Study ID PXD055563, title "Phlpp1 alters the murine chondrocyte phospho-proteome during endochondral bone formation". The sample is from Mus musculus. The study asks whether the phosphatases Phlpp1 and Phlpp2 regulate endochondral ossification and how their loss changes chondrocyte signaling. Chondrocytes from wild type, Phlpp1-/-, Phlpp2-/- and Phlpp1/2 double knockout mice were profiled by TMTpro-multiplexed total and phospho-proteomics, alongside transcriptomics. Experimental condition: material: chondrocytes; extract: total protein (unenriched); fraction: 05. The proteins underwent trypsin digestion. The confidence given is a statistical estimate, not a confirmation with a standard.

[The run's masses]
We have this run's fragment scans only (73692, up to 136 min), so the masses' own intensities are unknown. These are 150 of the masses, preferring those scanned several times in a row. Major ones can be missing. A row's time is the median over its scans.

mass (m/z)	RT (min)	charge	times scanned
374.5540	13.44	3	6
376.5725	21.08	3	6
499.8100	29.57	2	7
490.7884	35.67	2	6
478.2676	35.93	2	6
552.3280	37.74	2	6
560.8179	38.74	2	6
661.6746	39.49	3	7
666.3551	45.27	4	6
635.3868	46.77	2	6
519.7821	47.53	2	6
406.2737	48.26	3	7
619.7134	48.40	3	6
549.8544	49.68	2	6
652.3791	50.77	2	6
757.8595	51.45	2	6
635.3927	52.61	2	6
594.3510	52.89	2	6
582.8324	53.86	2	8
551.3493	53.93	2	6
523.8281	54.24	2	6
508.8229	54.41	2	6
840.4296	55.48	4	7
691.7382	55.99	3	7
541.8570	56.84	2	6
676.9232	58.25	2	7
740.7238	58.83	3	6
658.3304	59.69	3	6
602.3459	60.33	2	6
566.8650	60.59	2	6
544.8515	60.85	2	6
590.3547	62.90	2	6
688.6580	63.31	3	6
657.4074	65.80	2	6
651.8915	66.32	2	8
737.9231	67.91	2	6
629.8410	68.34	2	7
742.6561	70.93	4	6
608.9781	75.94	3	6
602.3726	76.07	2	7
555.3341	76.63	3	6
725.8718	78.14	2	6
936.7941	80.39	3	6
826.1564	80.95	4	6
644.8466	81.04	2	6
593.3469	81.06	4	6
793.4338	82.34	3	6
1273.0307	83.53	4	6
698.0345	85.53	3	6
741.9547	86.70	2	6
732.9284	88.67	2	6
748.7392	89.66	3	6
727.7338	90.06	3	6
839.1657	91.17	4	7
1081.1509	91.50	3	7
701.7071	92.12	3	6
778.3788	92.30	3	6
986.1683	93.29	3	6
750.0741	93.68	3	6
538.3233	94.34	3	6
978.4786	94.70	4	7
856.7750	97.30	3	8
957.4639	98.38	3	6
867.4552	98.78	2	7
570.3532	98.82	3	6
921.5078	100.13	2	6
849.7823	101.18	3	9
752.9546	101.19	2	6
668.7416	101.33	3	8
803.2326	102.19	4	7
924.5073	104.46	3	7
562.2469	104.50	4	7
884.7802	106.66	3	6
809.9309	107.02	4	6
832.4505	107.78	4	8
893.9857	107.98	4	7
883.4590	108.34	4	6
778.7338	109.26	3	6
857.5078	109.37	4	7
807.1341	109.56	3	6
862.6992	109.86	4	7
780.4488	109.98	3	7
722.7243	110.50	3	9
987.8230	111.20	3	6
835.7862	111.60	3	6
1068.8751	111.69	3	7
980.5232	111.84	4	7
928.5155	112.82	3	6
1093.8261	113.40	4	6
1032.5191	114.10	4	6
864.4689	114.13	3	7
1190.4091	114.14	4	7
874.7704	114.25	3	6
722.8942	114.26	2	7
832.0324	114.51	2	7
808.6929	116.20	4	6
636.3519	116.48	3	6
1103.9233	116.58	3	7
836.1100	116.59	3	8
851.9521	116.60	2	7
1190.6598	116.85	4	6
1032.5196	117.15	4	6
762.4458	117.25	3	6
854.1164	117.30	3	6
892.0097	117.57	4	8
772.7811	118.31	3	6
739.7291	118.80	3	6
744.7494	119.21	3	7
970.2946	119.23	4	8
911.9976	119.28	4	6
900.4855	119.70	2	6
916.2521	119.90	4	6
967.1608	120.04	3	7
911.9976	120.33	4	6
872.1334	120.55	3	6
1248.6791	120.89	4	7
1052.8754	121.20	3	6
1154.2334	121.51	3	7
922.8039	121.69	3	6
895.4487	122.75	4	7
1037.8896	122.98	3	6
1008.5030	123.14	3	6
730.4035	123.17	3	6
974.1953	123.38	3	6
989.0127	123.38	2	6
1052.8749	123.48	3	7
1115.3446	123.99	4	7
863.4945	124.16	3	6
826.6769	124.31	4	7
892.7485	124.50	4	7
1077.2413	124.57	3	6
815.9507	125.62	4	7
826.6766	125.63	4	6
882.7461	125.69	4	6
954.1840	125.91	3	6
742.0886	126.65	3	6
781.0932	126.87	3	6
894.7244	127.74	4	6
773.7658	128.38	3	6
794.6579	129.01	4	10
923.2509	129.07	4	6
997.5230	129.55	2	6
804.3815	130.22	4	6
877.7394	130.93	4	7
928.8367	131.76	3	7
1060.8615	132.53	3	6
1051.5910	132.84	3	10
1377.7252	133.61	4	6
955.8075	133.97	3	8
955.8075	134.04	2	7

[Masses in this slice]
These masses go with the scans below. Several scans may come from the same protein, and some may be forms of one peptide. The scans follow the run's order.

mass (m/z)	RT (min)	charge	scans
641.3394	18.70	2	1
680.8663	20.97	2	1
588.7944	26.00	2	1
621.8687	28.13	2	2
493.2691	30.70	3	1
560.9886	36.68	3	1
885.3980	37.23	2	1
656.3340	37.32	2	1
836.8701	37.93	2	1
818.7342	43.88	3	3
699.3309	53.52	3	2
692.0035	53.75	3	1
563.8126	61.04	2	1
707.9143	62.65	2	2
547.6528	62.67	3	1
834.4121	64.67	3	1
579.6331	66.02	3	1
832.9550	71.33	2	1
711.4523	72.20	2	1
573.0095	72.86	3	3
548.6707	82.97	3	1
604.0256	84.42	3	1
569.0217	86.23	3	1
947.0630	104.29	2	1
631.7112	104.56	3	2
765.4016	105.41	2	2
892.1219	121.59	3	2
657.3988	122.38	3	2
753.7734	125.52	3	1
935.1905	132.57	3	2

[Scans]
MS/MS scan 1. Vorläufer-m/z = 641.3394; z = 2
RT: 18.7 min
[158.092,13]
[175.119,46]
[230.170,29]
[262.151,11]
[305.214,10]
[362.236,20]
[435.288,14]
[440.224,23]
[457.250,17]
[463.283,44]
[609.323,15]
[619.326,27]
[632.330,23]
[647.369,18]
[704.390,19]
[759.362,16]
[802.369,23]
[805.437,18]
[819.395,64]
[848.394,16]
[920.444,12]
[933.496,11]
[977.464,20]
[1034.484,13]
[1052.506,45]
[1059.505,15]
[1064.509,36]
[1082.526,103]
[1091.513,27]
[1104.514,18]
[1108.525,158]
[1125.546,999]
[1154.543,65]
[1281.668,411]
Ion assignments:
mz,ion
1281.668,precursor
819.395,y8
175.119,y1
463.283,b2
802.369,y8-NH3
632.330,precursor-H2O²⁺
362.236,b1
704.390,b5
805.437,b6
647.369,b4
435.288,a2
158.092,y1-NH3
920.444,y9
933.496,b7
262.151,y2
305.214,intact tag
Ranking:
  [TMTpro]-GTPSGTQSSR (prob. 90%)

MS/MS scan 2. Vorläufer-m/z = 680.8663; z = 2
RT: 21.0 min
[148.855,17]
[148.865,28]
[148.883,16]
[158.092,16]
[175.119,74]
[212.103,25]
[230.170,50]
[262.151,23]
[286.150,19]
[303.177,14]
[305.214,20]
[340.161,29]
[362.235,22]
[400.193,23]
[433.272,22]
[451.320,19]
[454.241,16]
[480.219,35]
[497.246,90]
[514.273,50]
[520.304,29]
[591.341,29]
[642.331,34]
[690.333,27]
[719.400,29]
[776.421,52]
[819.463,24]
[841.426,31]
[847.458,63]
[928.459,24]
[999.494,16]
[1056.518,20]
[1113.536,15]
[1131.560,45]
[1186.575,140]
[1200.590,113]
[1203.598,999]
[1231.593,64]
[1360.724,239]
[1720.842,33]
Ion assignments:
mz,ion
1360.724,precursor
175.119,y1
776.421,b7
642.331,y7
719.400,b6
928.459,y11
362.235,b1
433.272,b2
305.214,intact tag
999.494,y12
158.092,y1-NH3
Ranking:
  [TMTpro]-GAAASGGQGGAPR (prob. 90%)

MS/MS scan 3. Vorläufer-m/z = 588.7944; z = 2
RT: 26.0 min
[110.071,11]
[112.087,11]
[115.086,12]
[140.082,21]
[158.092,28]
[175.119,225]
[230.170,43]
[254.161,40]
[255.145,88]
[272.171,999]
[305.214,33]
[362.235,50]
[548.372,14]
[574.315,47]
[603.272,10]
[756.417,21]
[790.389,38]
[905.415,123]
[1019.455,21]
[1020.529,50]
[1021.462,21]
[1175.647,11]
Ion assignments:
mz,ion
272.171,y2
175.119,y1
905.415,b6
255.145,y2-NH3
362.235,b1
574.315,b3
254.161,y2-H2O
790.389,b5
305.214,intact tag
158.092,y1-NH3
112.087,imm. R-NH3
603.272,y5
Ranking:
  [TMTpro]-GPDTDDPR (prob. 99%)

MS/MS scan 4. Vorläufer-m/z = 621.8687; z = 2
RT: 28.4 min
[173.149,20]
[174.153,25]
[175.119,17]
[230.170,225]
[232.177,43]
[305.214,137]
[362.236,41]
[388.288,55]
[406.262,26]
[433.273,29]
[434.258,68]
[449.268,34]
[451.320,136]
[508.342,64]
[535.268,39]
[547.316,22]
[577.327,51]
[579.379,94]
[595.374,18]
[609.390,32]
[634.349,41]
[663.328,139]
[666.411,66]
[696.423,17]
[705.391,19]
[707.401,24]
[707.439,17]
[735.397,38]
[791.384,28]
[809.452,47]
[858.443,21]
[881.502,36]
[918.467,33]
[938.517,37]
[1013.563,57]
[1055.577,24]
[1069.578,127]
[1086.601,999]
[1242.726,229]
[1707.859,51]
Ion assignments:
mz,ion
1242.726,precursor
305.214,intact tag
451.320,y1
666.411,y4
508.342,y2
577.327,b3
362.236,b1
634.349,b4
735.397,b5
881.502,y6
449.268,b2
609.390,y3
707.401,a5
Ranking:
  [TMTpro]-GSQGTGK[TMTpro] (prob. 99%)

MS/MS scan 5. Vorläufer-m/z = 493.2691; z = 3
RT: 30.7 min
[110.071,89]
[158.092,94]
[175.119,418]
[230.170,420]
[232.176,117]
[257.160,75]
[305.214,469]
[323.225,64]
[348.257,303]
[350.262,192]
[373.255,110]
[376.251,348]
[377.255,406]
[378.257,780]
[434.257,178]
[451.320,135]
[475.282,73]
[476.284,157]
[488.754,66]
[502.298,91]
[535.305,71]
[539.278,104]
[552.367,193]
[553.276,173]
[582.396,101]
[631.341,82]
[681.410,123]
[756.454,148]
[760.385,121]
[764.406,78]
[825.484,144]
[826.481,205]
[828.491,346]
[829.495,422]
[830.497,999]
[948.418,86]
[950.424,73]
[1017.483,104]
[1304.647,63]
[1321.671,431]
Ion assignments:
mz,ion
305.214,intact tag
175.119,y1
553.276,b6²⁺
760.385,y6
373.255,y3
1017.483,y8
158.092,y1-NH3
502.298,y4
631.341,y5
257.160,y2-NH3
488.754,b5²⁺
Ranking:
  [TMTpro]-RQEEEEVVR (prob. 99%)

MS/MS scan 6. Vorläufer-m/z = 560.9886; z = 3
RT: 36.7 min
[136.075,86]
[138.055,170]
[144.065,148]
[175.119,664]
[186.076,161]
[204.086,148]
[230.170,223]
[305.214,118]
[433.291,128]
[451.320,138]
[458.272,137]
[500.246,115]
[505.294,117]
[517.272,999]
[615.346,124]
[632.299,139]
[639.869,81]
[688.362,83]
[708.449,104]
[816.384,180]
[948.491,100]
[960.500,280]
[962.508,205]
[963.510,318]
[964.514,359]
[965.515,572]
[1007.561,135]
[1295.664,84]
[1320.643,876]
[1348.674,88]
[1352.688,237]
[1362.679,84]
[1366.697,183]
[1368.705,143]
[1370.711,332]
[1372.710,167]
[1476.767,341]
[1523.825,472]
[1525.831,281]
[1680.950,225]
Ion assignments:
mz,ion
517.272,y4
175.119,y1
1680.950,precursor
816.384,y7
632.299,y5
433.291,b2²⁺
305.214,intact tag
500.246,y4-NH3
639.869,b6²⁺
Ranking:
  [TMTpro]-K[TMTpro]QPSN[Deamidated]NLDR (prob. 99%)

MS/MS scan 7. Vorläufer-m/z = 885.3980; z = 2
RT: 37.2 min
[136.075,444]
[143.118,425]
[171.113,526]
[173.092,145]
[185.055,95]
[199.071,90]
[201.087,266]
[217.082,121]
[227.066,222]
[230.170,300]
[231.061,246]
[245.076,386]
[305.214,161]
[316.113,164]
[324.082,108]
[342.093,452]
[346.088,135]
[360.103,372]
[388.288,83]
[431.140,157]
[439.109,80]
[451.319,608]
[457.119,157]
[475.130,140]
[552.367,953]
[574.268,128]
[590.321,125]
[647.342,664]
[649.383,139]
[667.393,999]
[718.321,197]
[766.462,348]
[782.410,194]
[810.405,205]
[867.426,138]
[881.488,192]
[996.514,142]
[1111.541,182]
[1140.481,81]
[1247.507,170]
Ion assignments:
mz,ion
667.393,y3
552.367,y2
451.319,y1
171.113,b2
342.093,internal EDD-H2O
143.118,a2
245.076,internal ED
360.103,internal EDD
766.462,y4
201.087,internal AE
231.061,internal DD
227.066,internal ED-H2O
881.488,y5
1111.541,y7
316.113,internal AED
305.214,intact tag
431.140,internal AEDD
173.092,internal AE-CO
996.514,y6
475.130,internal DDED
649.383,y3-H2O
346.088,internal DDD
217.082,internal DT
199.071,internal DT-H2O
Ranking:
  VAEDDEDDDVDTK[TMTpro] (prob. 99%)

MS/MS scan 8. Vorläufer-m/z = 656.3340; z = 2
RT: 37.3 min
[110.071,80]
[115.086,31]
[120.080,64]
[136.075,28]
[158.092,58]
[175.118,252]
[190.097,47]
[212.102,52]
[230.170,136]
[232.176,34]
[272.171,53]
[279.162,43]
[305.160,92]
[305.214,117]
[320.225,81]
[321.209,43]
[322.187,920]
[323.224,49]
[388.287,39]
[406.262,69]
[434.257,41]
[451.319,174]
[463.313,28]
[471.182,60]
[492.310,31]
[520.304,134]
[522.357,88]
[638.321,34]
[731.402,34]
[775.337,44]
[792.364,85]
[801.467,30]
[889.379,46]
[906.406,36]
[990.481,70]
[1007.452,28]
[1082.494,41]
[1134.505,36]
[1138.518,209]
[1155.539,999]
Ion assignments:
mz,ion
322.187,y2
175.118,y1
520.304,b2
305.214,intact tag
305.160,y2-NH3
792.364,y7
990.481,b7
406.262,b1
120.080,imm. F
471.182,internal PNSGD
158.092,y1-NH3
212.102,internal NP
889.379,y8-NH3
775.337,y7-NH3
906.406,y8
731.402,b4
492.310,a2
Ranking:
  [TMTpro]-TNPNSGDFR (prob. 99%)

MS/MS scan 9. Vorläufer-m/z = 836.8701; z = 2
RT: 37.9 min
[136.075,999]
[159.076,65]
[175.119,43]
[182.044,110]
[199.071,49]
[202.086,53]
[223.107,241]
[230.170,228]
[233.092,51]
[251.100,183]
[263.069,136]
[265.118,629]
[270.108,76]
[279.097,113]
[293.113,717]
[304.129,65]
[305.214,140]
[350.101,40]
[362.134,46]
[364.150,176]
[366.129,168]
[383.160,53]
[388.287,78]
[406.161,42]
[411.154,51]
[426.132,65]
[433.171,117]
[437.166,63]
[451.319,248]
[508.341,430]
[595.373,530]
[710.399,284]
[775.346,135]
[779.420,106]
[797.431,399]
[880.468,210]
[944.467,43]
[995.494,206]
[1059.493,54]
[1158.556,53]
Ion assignments:
mz,ion
136.075,imm. Y
293.113,b2
265.118,a2
595.373,y3
508.341,y2
797.431,y5
710.399,y4
451.319,y1
223.107,internal SY-CO
880.468,y6-CH4SO
995.494,y7-CH4SO
251.100,internal SY
364.150,b3
366.129,internal SYD
305.214,intact tag
263.069,internal DM[Oxidation]
433.171,b4-H2O
279.097,internal YD
779.420,y5-H2O
159.076,internal AS
426.132,internal YDM[Oxidation]
437.166,internal ASYD
1059.493,y7
1158.556,y8-CH4SO
233.092,internal SY-H2O
944.467,y6
350.101,internal DM[Oxidation]S
Ranking:
  YEASYDM[Oxidation]SDSGK[TMTpro] (prob. 99%)

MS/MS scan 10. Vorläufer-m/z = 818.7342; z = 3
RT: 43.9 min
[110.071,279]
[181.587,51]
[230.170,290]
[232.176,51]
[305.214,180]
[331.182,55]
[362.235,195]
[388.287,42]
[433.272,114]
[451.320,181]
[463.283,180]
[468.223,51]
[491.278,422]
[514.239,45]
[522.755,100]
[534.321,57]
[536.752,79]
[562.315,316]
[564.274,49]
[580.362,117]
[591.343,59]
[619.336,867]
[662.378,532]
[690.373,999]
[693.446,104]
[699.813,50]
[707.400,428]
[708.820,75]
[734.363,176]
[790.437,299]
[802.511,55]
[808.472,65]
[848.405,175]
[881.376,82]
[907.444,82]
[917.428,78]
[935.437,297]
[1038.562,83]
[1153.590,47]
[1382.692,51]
Ion assignments:
mz,ion
619.336,b3
935.437,b6
110.071,imm. H
451.320,y1
305.214,intact tag
734.363,b4
848.405,b5
580.362,y2
433.272,b1
693.446,y3
1038.562,y6
881.376,b13²⁺
907.444,a6
536.752,b7²⁺
917.428,b6-H2O
708.820,b10²⁺
808.472,y4
591.343,a3
1382.692,y9
699.813,b10-H2O²⁺
1153.590,y7
Ranking:
  [TMTpro]-QGEDNSHTQDTEDLEK[TMTpro] (prob. 99%)

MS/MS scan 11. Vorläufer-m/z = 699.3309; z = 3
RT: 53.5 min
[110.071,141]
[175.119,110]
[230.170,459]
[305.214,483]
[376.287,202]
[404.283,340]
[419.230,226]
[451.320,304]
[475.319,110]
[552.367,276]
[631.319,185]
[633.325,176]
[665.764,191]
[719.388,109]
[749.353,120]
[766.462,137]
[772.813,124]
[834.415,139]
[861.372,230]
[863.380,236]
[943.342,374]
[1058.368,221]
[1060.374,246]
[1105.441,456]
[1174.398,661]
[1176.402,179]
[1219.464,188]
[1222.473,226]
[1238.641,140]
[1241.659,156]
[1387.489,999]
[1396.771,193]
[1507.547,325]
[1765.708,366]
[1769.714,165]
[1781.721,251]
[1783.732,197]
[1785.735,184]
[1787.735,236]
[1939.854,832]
Ion assignments:
mz,ion
305.214,intact tag
404.283,b1
451.320,y1
552.367,y2
376.287,a1
834.415,b5
766.462,y4
475.319,b2
719.388,b4
Ranking:
  [TMTpro]-VAEDDEDDDVDTK[TMTpro] + a sodium ion in place of a proton (+21.982 Da) (site open) (prob. 40%)

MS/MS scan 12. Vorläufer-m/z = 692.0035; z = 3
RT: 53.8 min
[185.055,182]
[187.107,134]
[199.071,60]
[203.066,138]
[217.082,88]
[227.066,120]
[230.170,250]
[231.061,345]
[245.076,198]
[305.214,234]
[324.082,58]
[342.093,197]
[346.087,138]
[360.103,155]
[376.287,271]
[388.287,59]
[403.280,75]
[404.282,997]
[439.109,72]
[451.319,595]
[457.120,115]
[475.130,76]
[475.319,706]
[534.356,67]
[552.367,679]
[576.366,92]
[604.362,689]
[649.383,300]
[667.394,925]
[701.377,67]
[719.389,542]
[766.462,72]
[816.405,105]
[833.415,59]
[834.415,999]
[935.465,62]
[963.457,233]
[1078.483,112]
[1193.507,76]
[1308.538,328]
Compared with scan 7, the neutral mass is about 304.21 Da heavier. The peaks in common include that scan's y1, y2, y3 and y4. Shifted by that mass: scan 7's b2 to 475.319.
Ion assignments:
mz,ion
834.415,b5
404.282,b1
667.394,y3
475.319,b2
604.362,b3
552.367,y2
451.319,y1
719.389,b4
231.061,internal DD
1308.538,b9
649.383,y3-H2O
376.287,a1
305.214,intact tag
963.457,b6
245.076,internal ED
342.093,internal EDD-H2O
360.103,internal EDD
203.066,internal DD-CO
346.087,internal DDD
227.066,internal ED-H2O
1078.483,b7
816.405,b5-H2O
576.366,a3
217.082,internal DT
475.130,internal DDED
1193.507,b8
766.462,y4
701.377,b4-H2O
534.356,y2-H2O
935.465,a6
199.071,internal DT-H2O
Ranking:
  [TMTpro]-VAEDDEDDDVDTK[TMTpro] (prob. 99%)

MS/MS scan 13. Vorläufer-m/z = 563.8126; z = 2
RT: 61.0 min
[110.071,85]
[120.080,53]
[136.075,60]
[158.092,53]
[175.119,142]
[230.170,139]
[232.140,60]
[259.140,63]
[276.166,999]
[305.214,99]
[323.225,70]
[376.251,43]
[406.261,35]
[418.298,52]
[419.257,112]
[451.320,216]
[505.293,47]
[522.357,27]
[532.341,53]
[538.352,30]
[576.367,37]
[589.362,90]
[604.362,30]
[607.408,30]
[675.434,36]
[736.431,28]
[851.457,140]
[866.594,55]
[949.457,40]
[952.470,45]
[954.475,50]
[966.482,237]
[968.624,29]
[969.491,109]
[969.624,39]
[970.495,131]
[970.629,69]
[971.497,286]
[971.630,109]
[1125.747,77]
Ion assignments:
mz,ion
276.166,y2
175.119,y1
851.457,b5
419.257,b1
305.214,intact tag
589.362,b3
259.140,y2-NH3
120.080,imm. F
158.092,y1-NH3
532.341,b2
736.431,b4
Ranking:
  [TMTpro]-NLGFDTR (prob. 99%)

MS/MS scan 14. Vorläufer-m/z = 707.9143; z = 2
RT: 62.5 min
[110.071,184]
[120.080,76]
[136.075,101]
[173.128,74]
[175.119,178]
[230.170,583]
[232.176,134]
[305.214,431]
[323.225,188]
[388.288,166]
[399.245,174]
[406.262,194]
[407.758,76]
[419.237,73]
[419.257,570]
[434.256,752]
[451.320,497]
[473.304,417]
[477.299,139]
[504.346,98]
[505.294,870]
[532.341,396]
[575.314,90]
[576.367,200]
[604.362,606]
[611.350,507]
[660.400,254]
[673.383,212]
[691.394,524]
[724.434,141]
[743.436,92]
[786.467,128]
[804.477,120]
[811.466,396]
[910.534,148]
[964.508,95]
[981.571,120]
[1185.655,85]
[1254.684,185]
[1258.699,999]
Ion assignments:
mz,ion
505.294,b2
434.256,b1
604.362,b3
691.394,b4
611.350,y2
451.320,y1
305.214,intact tag
811.466,y4
673.383,b4-H2O
576.367,a3
406.262,a1
910.534,y5
724.434,y3
477.299,a2
786.467,b5-H2O
804.477,b5
981.571,y6
964.508,b6
Ranking:
  [TMTpro]-EAVSIC[Carbamidomethyl]K[TMTpro] (prob. 99%)

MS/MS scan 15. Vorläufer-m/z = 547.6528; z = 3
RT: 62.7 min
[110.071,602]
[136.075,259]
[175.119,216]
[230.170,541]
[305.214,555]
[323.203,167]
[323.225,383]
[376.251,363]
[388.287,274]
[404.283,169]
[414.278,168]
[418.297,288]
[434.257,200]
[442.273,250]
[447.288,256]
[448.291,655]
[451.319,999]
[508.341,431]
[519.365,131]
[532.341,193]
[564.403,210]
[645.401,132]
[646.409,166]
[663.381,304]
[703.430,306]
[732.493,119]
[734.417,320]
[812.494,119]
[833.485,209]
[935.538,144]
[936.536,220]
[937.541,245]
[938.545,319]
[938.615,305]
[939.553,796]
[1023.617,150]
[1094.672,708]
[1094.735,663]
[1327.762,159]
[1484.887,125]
Ion assignments:
mz,ion
451.319,y1
110.071,imm. H
305.214,intact tag
508.341,y2
734.417,b5
663.381,b4
136.075,imm. Y
833.485,b6
532.341,b3
404.283,b1
323.203,y3²⁺
645.401,y3
Ranking:
  [TMTpro]-VAGMAVYHGK[TMTpro] (prob. 99%)

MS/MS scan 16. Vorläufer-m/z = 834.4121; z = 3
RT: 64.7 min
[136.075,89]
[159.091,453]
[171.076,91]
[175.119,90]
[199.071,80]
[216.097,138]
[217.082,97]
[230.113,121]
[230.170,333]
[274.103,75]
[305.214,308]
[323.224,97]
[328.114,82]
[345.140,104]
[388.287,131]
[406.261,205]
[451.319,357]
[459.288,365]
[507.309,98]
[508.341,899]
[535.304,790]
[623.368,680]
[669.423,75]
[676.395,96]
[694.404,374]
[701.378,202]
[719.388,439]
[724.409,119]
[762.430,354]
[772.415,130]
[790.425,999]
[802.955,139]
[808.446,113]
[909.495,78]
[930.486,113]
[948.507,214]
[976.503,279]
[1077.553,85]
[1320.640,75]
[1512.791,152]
Ion assignments:
mz,ion
790.425,b5
508.341,y2
535.304,b2
159.091,imm. W
719.388,b4
451.319,y1
762.430,a5
305.214,intact tag
976.503,b6
948.507,a6
406.261,b1
701.378,b4-H2O
216.097,internal TN
772.415,b5-H2O
230.113,internal TQ
345.140,internal TQD
507.309,a2
217.082,internal DT
676.395,y4-NH3
1077.553,b7
199.071,internal DT-H2O
1320.640,b9
274.103,internal DTG
Ranking:
  [TMTpro]-TEPSAWTQDTGDTNANGK[TMTpro] (prob. 90%)

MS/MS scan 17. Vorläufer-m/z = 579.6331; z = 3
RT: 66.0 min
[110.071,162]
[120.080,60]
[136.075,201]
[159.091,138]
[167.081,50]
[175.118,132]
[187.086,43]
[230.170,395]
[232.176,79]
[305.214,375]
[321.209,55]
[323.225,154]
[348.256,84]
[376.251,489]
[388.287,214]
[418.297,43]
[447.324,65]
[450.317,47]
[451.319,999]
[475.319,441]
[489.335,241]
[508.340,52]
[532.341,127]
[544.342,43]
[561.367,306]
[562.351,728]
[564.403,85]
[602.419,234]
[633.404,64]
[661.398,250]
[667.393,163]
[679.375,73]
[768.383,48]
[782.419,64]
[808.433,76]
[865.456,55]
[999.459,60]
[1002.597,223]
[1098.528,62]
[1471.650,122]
Ion assignments:
mz,ion
451.319,y1
562.351,y2-H2O
376.251,b1
475.319,b2
305.214,intact tag
661.398,b3
667.393,y3
159.091,imm. W
348.256,a1
808.433,b4
447.324,a2
782.419,y4
633.404,a3
865.456,y5-CH4SO
Ranking:
  [TMTpro]-AVWM[Oxidation]M[Oxidation]DSEK[TMTpro] (prob. 99%)

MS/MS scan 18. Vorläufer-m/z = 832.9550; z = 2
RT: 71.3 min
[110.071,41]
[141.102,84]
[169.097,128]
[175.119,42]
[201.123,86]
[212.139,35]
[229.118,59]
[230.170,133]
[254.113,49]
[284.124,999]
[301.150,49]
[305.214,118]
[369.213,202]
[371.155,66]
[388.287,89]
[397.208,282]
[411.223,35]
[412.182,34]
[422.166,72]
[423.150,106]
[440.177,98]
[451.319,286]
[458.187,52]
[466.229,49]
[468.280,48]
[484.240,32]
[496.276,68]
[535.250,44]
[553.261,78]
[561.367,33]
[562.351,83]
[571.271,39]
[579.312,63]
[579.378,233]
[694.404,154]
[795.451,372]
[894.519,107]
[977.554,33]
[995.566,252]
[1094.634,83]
Ion assignments:
mz,ion
284.124,internal PAD
795.451,y4
451.319,y1
397.208,internal PADL
995.566,y6
579.378,y2
694.404,y3
305.214,intact tag
894.519,y5
440.177,b5-H2O
1094.634,y7
562.351,y2-NH3
553.261,b6-H2O
496.276,internal PADLV
371.155,internal SPAD
458.187,b5
254.113,b3-H2O
571.271,b6
977.554,y6-H2O
561.367,y2-H2O
Ranking:
  SSPADLVTVTDQK[TMTpro] (prob. 99%)

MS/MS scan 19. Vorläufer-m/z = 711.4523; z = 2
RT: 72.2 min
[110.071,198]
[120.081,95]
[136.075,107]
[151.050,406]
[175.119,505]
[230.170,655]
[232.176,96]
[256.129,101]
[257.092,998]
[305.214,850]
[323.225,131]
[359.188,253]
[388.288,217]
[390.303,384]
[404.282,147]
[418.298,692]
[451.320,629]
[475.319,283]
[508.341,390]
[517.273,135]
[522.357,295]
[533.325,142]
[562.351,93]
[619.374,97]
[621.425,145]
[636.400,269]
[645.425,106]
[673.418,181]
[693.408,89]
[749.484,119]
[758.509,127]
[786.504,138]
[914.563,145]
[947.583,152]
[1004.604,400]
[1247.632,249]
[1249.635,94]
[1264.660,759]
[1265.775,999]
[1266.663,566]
Ion assignments:
mz,ion
305.214,intact tag
418.298,b1
451.320,y1
1004.604,y7
508.341,y2
390.303,a1
475.319,b2
636.400,y3
673.418,b4
947.583,y6
914.563,b6
786.504,b5
758.509,a5
749.484,y4
645.425,a4
256.129,internal GPT
619.374,y3-NH3
Ranking:
  [TMTpro]-LGPTLQGK[TMTpro] (prob. 99%)

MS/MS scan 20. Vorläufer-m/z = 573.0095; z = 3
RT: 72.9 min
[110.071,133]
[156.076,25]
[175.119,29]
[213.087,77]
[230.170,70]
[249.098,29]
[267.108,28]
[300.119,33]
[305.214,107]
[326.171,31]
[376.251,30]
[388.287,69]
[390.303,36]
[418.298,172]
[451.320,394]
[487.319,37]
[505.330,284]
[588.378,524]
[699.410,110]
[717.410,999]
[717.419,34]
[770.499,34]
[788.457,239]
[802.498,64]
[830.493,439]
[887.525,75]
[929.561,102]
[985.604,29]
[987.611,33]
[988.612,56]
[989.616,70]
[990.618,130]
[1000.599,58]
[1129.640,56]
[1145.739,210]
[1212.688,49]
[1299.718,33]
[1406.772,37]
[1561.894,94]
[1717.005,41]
Ion assignments:
mz,ion
717.410,b4
588.378,y2
830.493,b5
451.320,y1
505.330,b2
788.457,y4
418.298,b1
110.071,imm. H
699.410,y3-H2O
305.214,intact tag
929.561,b6
213.087,internal PD
887.525,y5
802.498,a5
1000.599,b7
1129.640,b8
1212.688,y8
1717.005,precursor
487.319,b2-H2O
390.303,a1
717.419,y3
300.119,internal SPD
1299.718,y9
326.171,internal PDI
249.098,internal EH-H2O
267.108,internal EH
Ranking:
  [TMTpro]-LSPDIVAEHK[TMTpro] (prob. 99%)

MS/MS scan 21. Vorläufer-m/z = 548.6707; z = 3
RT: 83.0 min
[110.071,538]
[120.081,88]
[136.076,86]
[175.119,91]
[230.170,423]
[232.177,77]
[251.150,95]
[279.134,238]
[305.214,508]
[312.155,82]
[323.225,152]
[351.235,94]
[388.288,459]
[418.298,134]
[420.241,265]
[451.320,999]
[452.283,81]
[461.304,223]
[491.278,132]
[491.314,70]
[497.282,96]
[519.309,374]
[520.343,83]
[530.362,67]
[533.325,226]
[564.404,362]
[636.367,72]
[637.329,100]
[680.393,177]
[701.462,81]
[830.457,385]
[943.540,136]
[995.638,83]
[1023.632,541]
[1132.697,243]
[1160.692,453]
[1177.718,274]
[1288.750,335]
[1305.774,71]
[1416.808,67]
Ion assignments:
mz,ion
451.320,y1
110.071,imm. H
305.214,intact tag
830.457,b5
519.309,b2
564.404,y2
420.241,b1
943.540,b6
351.235,y3²⁺
312.155,internal PVD
701.462,y3
491.314,a2
Ranking:
  [TMTpro]-DVPVDLHLK[TMTpro] (prob. 99%)

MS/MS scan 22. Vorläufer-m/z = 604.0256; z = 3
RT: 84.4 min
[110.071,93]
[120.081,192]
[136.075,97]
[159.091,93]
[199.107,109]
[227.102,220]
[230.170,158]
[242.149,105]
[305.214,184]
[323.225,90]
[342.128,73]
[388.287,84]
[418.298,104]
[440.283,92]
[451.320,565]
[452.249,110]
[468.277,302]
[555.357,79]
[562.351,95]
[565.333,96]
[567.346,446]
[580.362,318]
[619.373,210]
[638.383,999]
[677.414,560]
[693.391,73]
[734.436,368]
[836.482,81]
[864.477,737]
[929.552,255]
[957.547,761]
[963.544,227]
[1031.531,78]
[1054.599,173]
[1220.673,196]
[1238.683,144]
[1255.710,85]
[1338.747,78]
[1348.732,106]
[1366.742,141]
Ion assignments:
mz,ion
638.383,b3
864.477,b5
451.320,y1
677.414,y3
567.346,b2
734.436,y4
580.362,y2
468.277,b1
963.544,b6
227.102,internal PE
305.214,intact tag
199.107,internal PE-CO
136.075,imm. Y
562.351,y2-H2O
440.283,a1
836.482,a5
Ranking:
  [TMTpro]-YVAPEVLGPEK[TMTpro] (prob. 99%)

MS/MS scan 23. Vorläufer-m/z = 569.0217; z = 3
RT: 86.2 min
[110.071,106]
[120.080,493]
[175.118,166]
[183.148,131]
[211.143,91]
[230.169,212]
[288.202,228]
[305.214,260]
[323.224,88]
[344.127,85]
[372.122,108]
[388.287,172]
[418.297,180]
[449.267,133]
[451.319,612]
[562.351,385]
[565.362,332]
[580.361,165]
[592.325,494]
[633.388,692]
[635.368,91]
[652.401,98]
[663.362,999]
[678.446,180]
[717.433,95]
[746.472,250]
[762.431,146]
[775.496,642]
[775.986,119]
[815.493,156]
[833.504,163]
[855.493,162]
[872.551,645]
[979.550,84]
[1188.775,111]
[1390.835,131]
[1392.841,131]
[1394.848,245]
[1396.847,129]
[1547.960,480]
Ion assignments:
mz,ion
633.388,b4
872.551,y5
775.496,y4
451.319,y1
562.351,b3
565.362,y2
305.214,intact tag
746.472,b5
678.446,y3
833.504,b6
815.493,b6-H2O
449.267,b2
183.148,internal PL-CO
211.143,internal PL
Ranking:
  [TMTpro]-GSLALSPPLNK[TMTpro] (prob. 99%)

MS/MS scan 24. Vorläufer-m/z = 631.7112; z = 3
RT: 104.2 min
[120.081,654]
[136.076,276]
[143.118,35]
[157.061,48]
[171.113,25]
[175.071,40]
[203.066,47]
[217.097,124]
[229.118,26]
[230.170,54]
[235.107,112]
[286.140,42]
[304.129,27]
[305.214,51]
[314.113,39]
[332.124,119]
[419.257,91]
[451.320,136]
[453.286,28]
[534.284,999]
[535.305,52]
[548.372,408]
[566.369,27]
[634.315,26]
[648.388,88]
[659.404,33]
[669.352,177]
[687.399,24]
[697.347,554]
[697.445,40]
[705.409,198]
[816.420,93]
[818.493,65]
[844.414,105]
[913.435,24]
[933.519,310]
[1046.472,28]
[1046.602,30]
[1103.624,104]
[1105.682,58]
Ion assignments:
mz,ion
548.372,y2
933.519,b6
705.409,b4
451.320,y1
1103.624,b8
648.388,b3
818.493,b5
535.305,b2
305.214,intact tag
286.140,internal GLD
659.404,y3-H2O
1046.602,b7
687.399,b4-H2O
Ranking:
  [TMTpro]-TELGLDLGLEPK[TMTpro] (prob. 99%)

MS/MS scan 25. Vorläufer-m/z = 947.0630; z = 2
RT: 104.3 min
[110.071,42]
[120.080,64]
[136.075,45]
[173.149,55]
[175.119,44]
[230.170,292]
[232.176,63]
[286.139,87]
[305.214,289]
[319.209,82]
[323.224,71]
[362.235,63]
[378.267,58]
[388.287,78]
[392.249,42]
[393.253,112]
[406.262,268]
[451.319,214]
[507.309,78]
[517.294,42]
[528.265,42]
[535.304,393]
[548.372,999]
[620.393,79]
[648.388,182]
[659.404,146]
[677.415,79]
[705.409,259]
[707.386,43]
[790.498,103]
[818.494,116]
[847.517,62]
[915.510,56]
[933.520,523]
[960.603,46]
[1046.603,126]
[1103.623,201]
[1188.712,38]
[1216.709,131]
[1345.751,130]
The same neutral mass as scan 24, at another charge and at about the same time. The peaks in common include scan 24's b3, b4, b5, b6, b7, b8, y1 and y2.
Ion assignments:
mz,ion
548.372,y2
933.520,b6
535.304,b2
305.214,intact tag
406.262,b1
705.409,b4
451.319,y1
1103.623,b8
648.388,b3
659.404,y3-H2O
1216.709,b9
1345.751,b10
1046.603,b7
818.494,b5
790.498,y4
286.139,internal GLD
620.393,a3
677.415,y3
507.309,a2
847.517,y5
378.267,a1
915.510,b6-H2O
960.603,y6
517.294,b2-H2O
1188.712,y8
Ranking:
  [TMTpro]-TELGLDLGLEPK[TMTpro] (prob. 99%)

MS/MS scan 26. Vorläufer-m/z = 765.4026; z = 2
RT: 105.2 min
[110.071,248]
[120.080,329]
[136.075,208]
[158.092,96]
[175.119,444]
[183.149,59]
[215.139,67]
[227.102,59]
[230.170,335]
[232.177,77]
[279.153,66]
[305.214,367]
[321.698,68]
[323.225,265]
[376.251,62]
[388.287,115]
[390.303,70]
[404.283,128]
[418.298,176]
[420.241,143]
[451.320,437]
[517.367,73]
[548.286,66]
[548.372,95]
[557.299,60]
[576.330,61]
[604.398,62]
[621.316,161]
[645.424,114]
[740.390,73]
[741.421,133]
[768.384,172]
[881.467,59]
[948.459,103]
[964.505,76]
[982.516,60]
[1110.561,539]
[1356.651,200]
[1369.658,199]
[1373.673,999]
Ion assignments:
mz,ion
1110.561,y9
175.119,y1
305.214,intact tag
120.080,imm. F
768.384,b4
621.316,b3
420.241,b1
158.092,y1-NH3
964.505,b6-H2O
740.390,a4
548.286,y4
982.516,b6
881.467,b5
Ranking:
  [TMTpro]-DSNFLTMLER (prob. 99%)

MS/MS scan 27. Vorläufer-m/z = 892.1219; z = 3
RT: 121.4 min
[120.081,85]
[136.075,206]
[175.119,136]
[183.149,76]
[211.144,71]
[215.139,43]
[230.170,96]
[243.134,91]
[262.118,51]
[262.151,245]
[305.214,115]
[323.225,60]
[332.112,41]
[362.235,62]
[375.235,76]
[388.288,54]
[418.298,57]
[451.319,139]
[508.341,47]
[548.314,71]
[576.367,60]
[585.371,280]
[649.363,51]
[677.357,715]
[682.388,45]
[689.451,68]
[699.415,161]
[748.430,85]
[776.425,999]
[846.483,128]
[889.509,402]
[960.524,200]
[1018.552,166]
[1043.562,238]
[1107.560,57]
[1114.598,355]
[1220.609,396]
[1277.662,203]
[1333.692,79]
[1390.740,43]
Ion assignments:
mz,ion
776.425,b4
677.357,b3
889.509,b5
1220.609,b8
1114.598,y10-CH4SO
585.371,y5
262.151,y2
1043.562,y9-CH4SO
136.075,imm. Y
1277.662,y11-CH4SO
960.524,y8
1018.552,b6
699.415,y6
175.119,y1
846.483,y7
305.214,intact tag
243.134,internal LE
748.430,a4
120.081,imm. F
1333.692,b9
375.235,y3
183.149,internal PI-CO
211.144,internal PI
548.314,b2
362.235,b1
1107.560,y9
649.363,a3
262.118,internal NF
682.388,y6-NH3
1390.740,y12-CH4SO
215.139,internal LE-CO
Ranking:
  [TMTpro]-GWEVLESDLYAM[Oxidation]NFNPIISR (prob. 99%)

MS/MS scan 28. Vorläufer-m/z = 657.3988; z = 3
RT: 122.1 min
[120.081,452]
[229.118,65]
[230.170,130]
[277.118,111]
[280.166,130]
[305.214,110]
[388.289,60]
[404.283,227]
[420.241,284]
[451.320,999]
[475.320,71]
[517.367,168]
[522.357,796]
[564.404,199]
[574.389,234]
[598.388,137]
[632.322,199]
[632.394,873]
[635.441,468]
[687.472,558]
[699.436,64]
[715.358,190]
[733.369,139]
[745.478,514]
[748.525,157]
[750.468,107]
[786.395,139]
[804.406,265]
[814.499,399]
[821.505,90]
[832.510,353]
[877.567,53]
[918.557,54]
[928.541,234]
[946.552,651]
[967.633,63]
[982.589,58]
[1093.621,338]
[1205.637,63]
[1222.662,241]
Ion assignments:
mz,ion
451.320,y1
632.394,b3
522.357,y2
946.552,b6
745.478,b4
635.441,y3
120.081,imm. F
814.499,b5-H2O
832.510,b5
1093.621,b7
1222.662,b8
928.541,b6-H2O
404.283,b1
517.367,b2
748.525,y4
277.118,internal FE
305.214,intact tag
229.118,internal LD
1205.637,b8-NH3
918.557,a6
877.567,y5
Ranking:
  [TMTpro]-VLDLSNFEILAK[TMTpro] (prob. 99%)

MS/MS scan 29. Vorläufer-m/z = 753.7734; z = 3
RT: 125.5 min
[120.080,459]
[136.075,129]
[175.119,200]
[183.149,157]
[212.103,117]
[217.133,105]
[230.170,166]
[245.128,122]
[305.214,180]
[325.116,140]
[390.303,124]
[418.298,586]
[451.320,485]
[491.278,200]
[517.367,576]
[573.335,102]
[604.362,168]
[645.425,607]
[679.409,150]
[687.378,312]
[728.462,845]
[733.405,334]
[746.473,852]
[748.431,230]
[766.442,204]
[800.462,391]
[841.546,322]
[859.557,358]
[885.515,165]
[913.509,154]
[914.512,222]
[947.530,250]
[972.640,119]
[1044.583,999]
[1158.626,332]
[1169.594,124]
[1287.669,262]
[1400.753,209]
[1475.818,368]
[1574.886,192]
Ion assignments:
mz,ion
1044.583,y9
746.473,b4
728.462,b4-H2O
645.425,b3
418.298,b1
517.367,b2
120.080,imm. F
800.462,y7
859.557,b5
1158.626,y10
841.546,b5-H2O
687.378,y6
1287.669,y11
947.530,y8
1400.753,y12
175.119,y1
305.214,intact tag
390.303,a1
245.128,internal PF
972.640,b6
212.103,internal NP
217.133,internal PF-CO
573.335,y5
Ranking:
  [TMTpro]-LVQTIIENPFLNGEVIR (prob. 99%)

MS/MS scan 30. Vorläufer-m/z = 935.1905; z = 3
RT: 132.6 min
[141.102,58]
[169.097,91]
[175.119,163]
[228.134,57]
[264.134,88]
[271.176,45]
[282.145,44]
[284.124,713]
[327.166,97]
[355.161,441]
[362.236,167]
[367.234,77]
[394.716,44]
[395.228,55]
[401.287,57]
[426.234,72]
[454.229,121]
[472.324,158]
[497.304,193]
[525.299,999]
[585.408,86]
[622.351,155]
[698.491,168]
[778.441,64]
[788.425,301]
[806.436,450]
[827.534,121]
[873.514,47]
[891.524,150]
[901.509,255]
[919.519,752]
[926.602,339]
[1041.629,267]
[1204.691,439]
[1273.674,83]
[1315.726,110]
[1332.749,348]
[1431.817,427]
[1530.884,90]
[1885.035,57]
Ion assignments:
mz,ion
525.299,b2
919.519,b6
284.124,internal PAD
806.436,b5
355.161,internal PADA
1204.691,y10
1431.817,y12
1332.749,y11
926.602,y8
788.425,b5-H2O
1041.629,y9
901.509,b6-H2O
497.304,a2
698.491,y6
362.236,b1
175.119,y1
472.324,y4
622.351,b3
891.524,a6
454.229,internal PADAV
827.534,y7
1315.726,y11-NH3
169.097,internal PA
1530.884,y13
264.134,internal PPS-H2O
585.408,y5
1273.674,b10
778.441,a5
141.102,internal PA-CO
228.134,internal VQ
401.287,y3
1885.035,y17
395.228,internal PPSI
271.176,y2-NH3
282.145,internal PPS
Ranking:
  [TMTpro]-GYPPSIPADAVVQYDVELIALIR (prob. 99%)

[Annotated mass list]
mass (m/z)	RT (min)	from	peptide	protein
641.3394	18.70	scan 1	[TMTpro]-GTPSGTQSSR	Birc6
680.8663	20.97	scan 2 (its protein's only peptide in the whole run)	[TMTpro]-GAAASGGQGGAPR	Tub (rests on one peptide)
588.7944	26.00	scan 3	[TMTpro]-GPDTDDPR	Prkca
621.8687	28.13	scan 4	[TMTpro]-GSQGTGK[TMTpro]	Pfkp
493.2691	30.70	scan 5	[TMTpro]-RQEEEEVVR	Ythdf1
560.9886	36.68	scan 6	[TMTpro]-K[TMTpro]QPSN[Deamidated]NLDR	Prkca
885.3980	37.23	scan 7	VAEDDEDDDVDTK[TMTpro]	Ptma
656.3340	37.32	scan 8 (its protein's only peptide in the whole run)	[TMTpro]-TNPNSGDFR	Rlim (rests on one peptide)
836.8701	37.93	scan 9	YEASYDM[Oxidation]SDSGK[TMTpro]	Pfkp
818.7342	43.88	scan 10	[TMTpro]-QGEDNSHTQDTEDLEK[TMTpro]	Mtdh
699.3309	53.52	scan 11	[TMTpro]-VAEDDEDDDVDTK[TMTpro], carrying a sodium ion in place of a proton (+21.982 Da) at an undetermined site (only a guess)	Ptma, if the peptide is right
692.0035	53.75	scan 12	[TMTpro]-VAEDDEDDDVDTK[TMTpro]	Ptma
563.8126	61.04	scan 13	[TMTpro]-NLGFDTR	Pfkp
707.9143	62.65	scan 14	[TMTpro]-EAVSIC[Carbamidomethyl]K[TMTpro]	Prkca
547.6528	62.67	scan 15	[TMTpro]-VAGMAVYHGK[TMTpro]	Nedd4
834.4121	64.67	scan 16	[TMTpro]-TEPSAWTQDTGDTNANGK[TMTpro]	Mtdh
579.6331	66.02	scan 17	[TMTpro]-AVWM[Oxidation]M[Oxidation]DSEK[TMTpro]	Nedd4
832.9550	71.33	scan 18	SSPADLVTVTDQK[TMTpro]	Impa1
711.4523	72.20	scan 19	[TMTpro]-LGPTLQGK[TMTpro]	Agl
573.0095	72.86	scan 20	[TMTpro]-LSPDIVAEHK[TMTpro]	Nqo1
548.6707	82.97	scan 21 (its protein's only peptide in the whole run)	[TMTpro]-DVPVDLHLK[TMTpro]	Bbs2 (rests on one peptide)
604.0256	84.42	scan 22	[TMTpro]-YVAPEVLGPEK[TMTpro]	Mapkapk2 (or a close relative)
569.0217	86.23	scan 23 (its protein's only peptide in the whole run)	[TMTpro]-GSLALSPPLNK[TMTpro]	Ift22 (rests on one peptide)
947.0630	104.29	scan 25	[TMTpro]-TELGLDLGLEPK[TMTpro]	Mtdh
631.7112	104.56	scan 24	[TMTpro]-TELGLDLGLEPK[TMTpro]	Mtdh
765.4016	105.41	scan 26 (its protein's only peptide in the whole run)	[TMTpro]-DSNFLTMLER	Mettl21A (rests on one peptide)
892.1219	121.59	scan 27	[TMTpro]-GWEVLESDLYAM[Oxidation]NFNPIISR	Nqo1
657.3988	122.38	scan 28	[TMTpro]-VLDLSNFEILAK[TMTpro]	Birc6
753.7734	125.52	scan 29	[TMTpro]-LVQTIIENPFLNGEVIR	Hsd17b10
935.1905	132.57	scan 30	[TMTpro]-GYPPSIPADAVVQYDVELIALIR	Fkbp11

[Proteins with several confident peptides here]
- Scans 1 and 28: 2 peptides of Dual E2 ubiquitin-conjugating enzyme/E3 ubiquitin-protein ligase BIRC6 (Birc6, O88738). These scans cover residues 918-929 and 4741-4750 of its 4882 residues.
- Scans 3, 6 and 14: 3 peptides of Protein kinase C alpha type (Prkca, P20444). These scans cover residues 92-99, 325-333 and 564-570 of its 672 residues.
- Scans 4, 9 and 13: 3 peptides of ATP-dependent 6-phosphofructokinase, platelet type (Pfkp, Q9WUA3). These scans cover residues 294-300, 702-708 and 763-774 of its 784 residues.
- Scans 10, 16, 24 and 25: 3 peptides of Protein LYRIC (Mtdh, Q80WJ7). These scans cover residues 34-45, 314-331 and 449-464 of its 579 residues.
- Scans 15 and 17: 2 peptides of E3 ubiquitin-protein ligase NEDD4 (Nedd4, P46935). These scans cover residues 628-637 and 798-806 of its 887 residues.
- Scans 20 and 27: 2 peptides of NAD(P)H dehydrogenase [quinone] 1 (Nqo1, Q64669). These scans cover residues 34-53 and 81-90 of its 274 residues.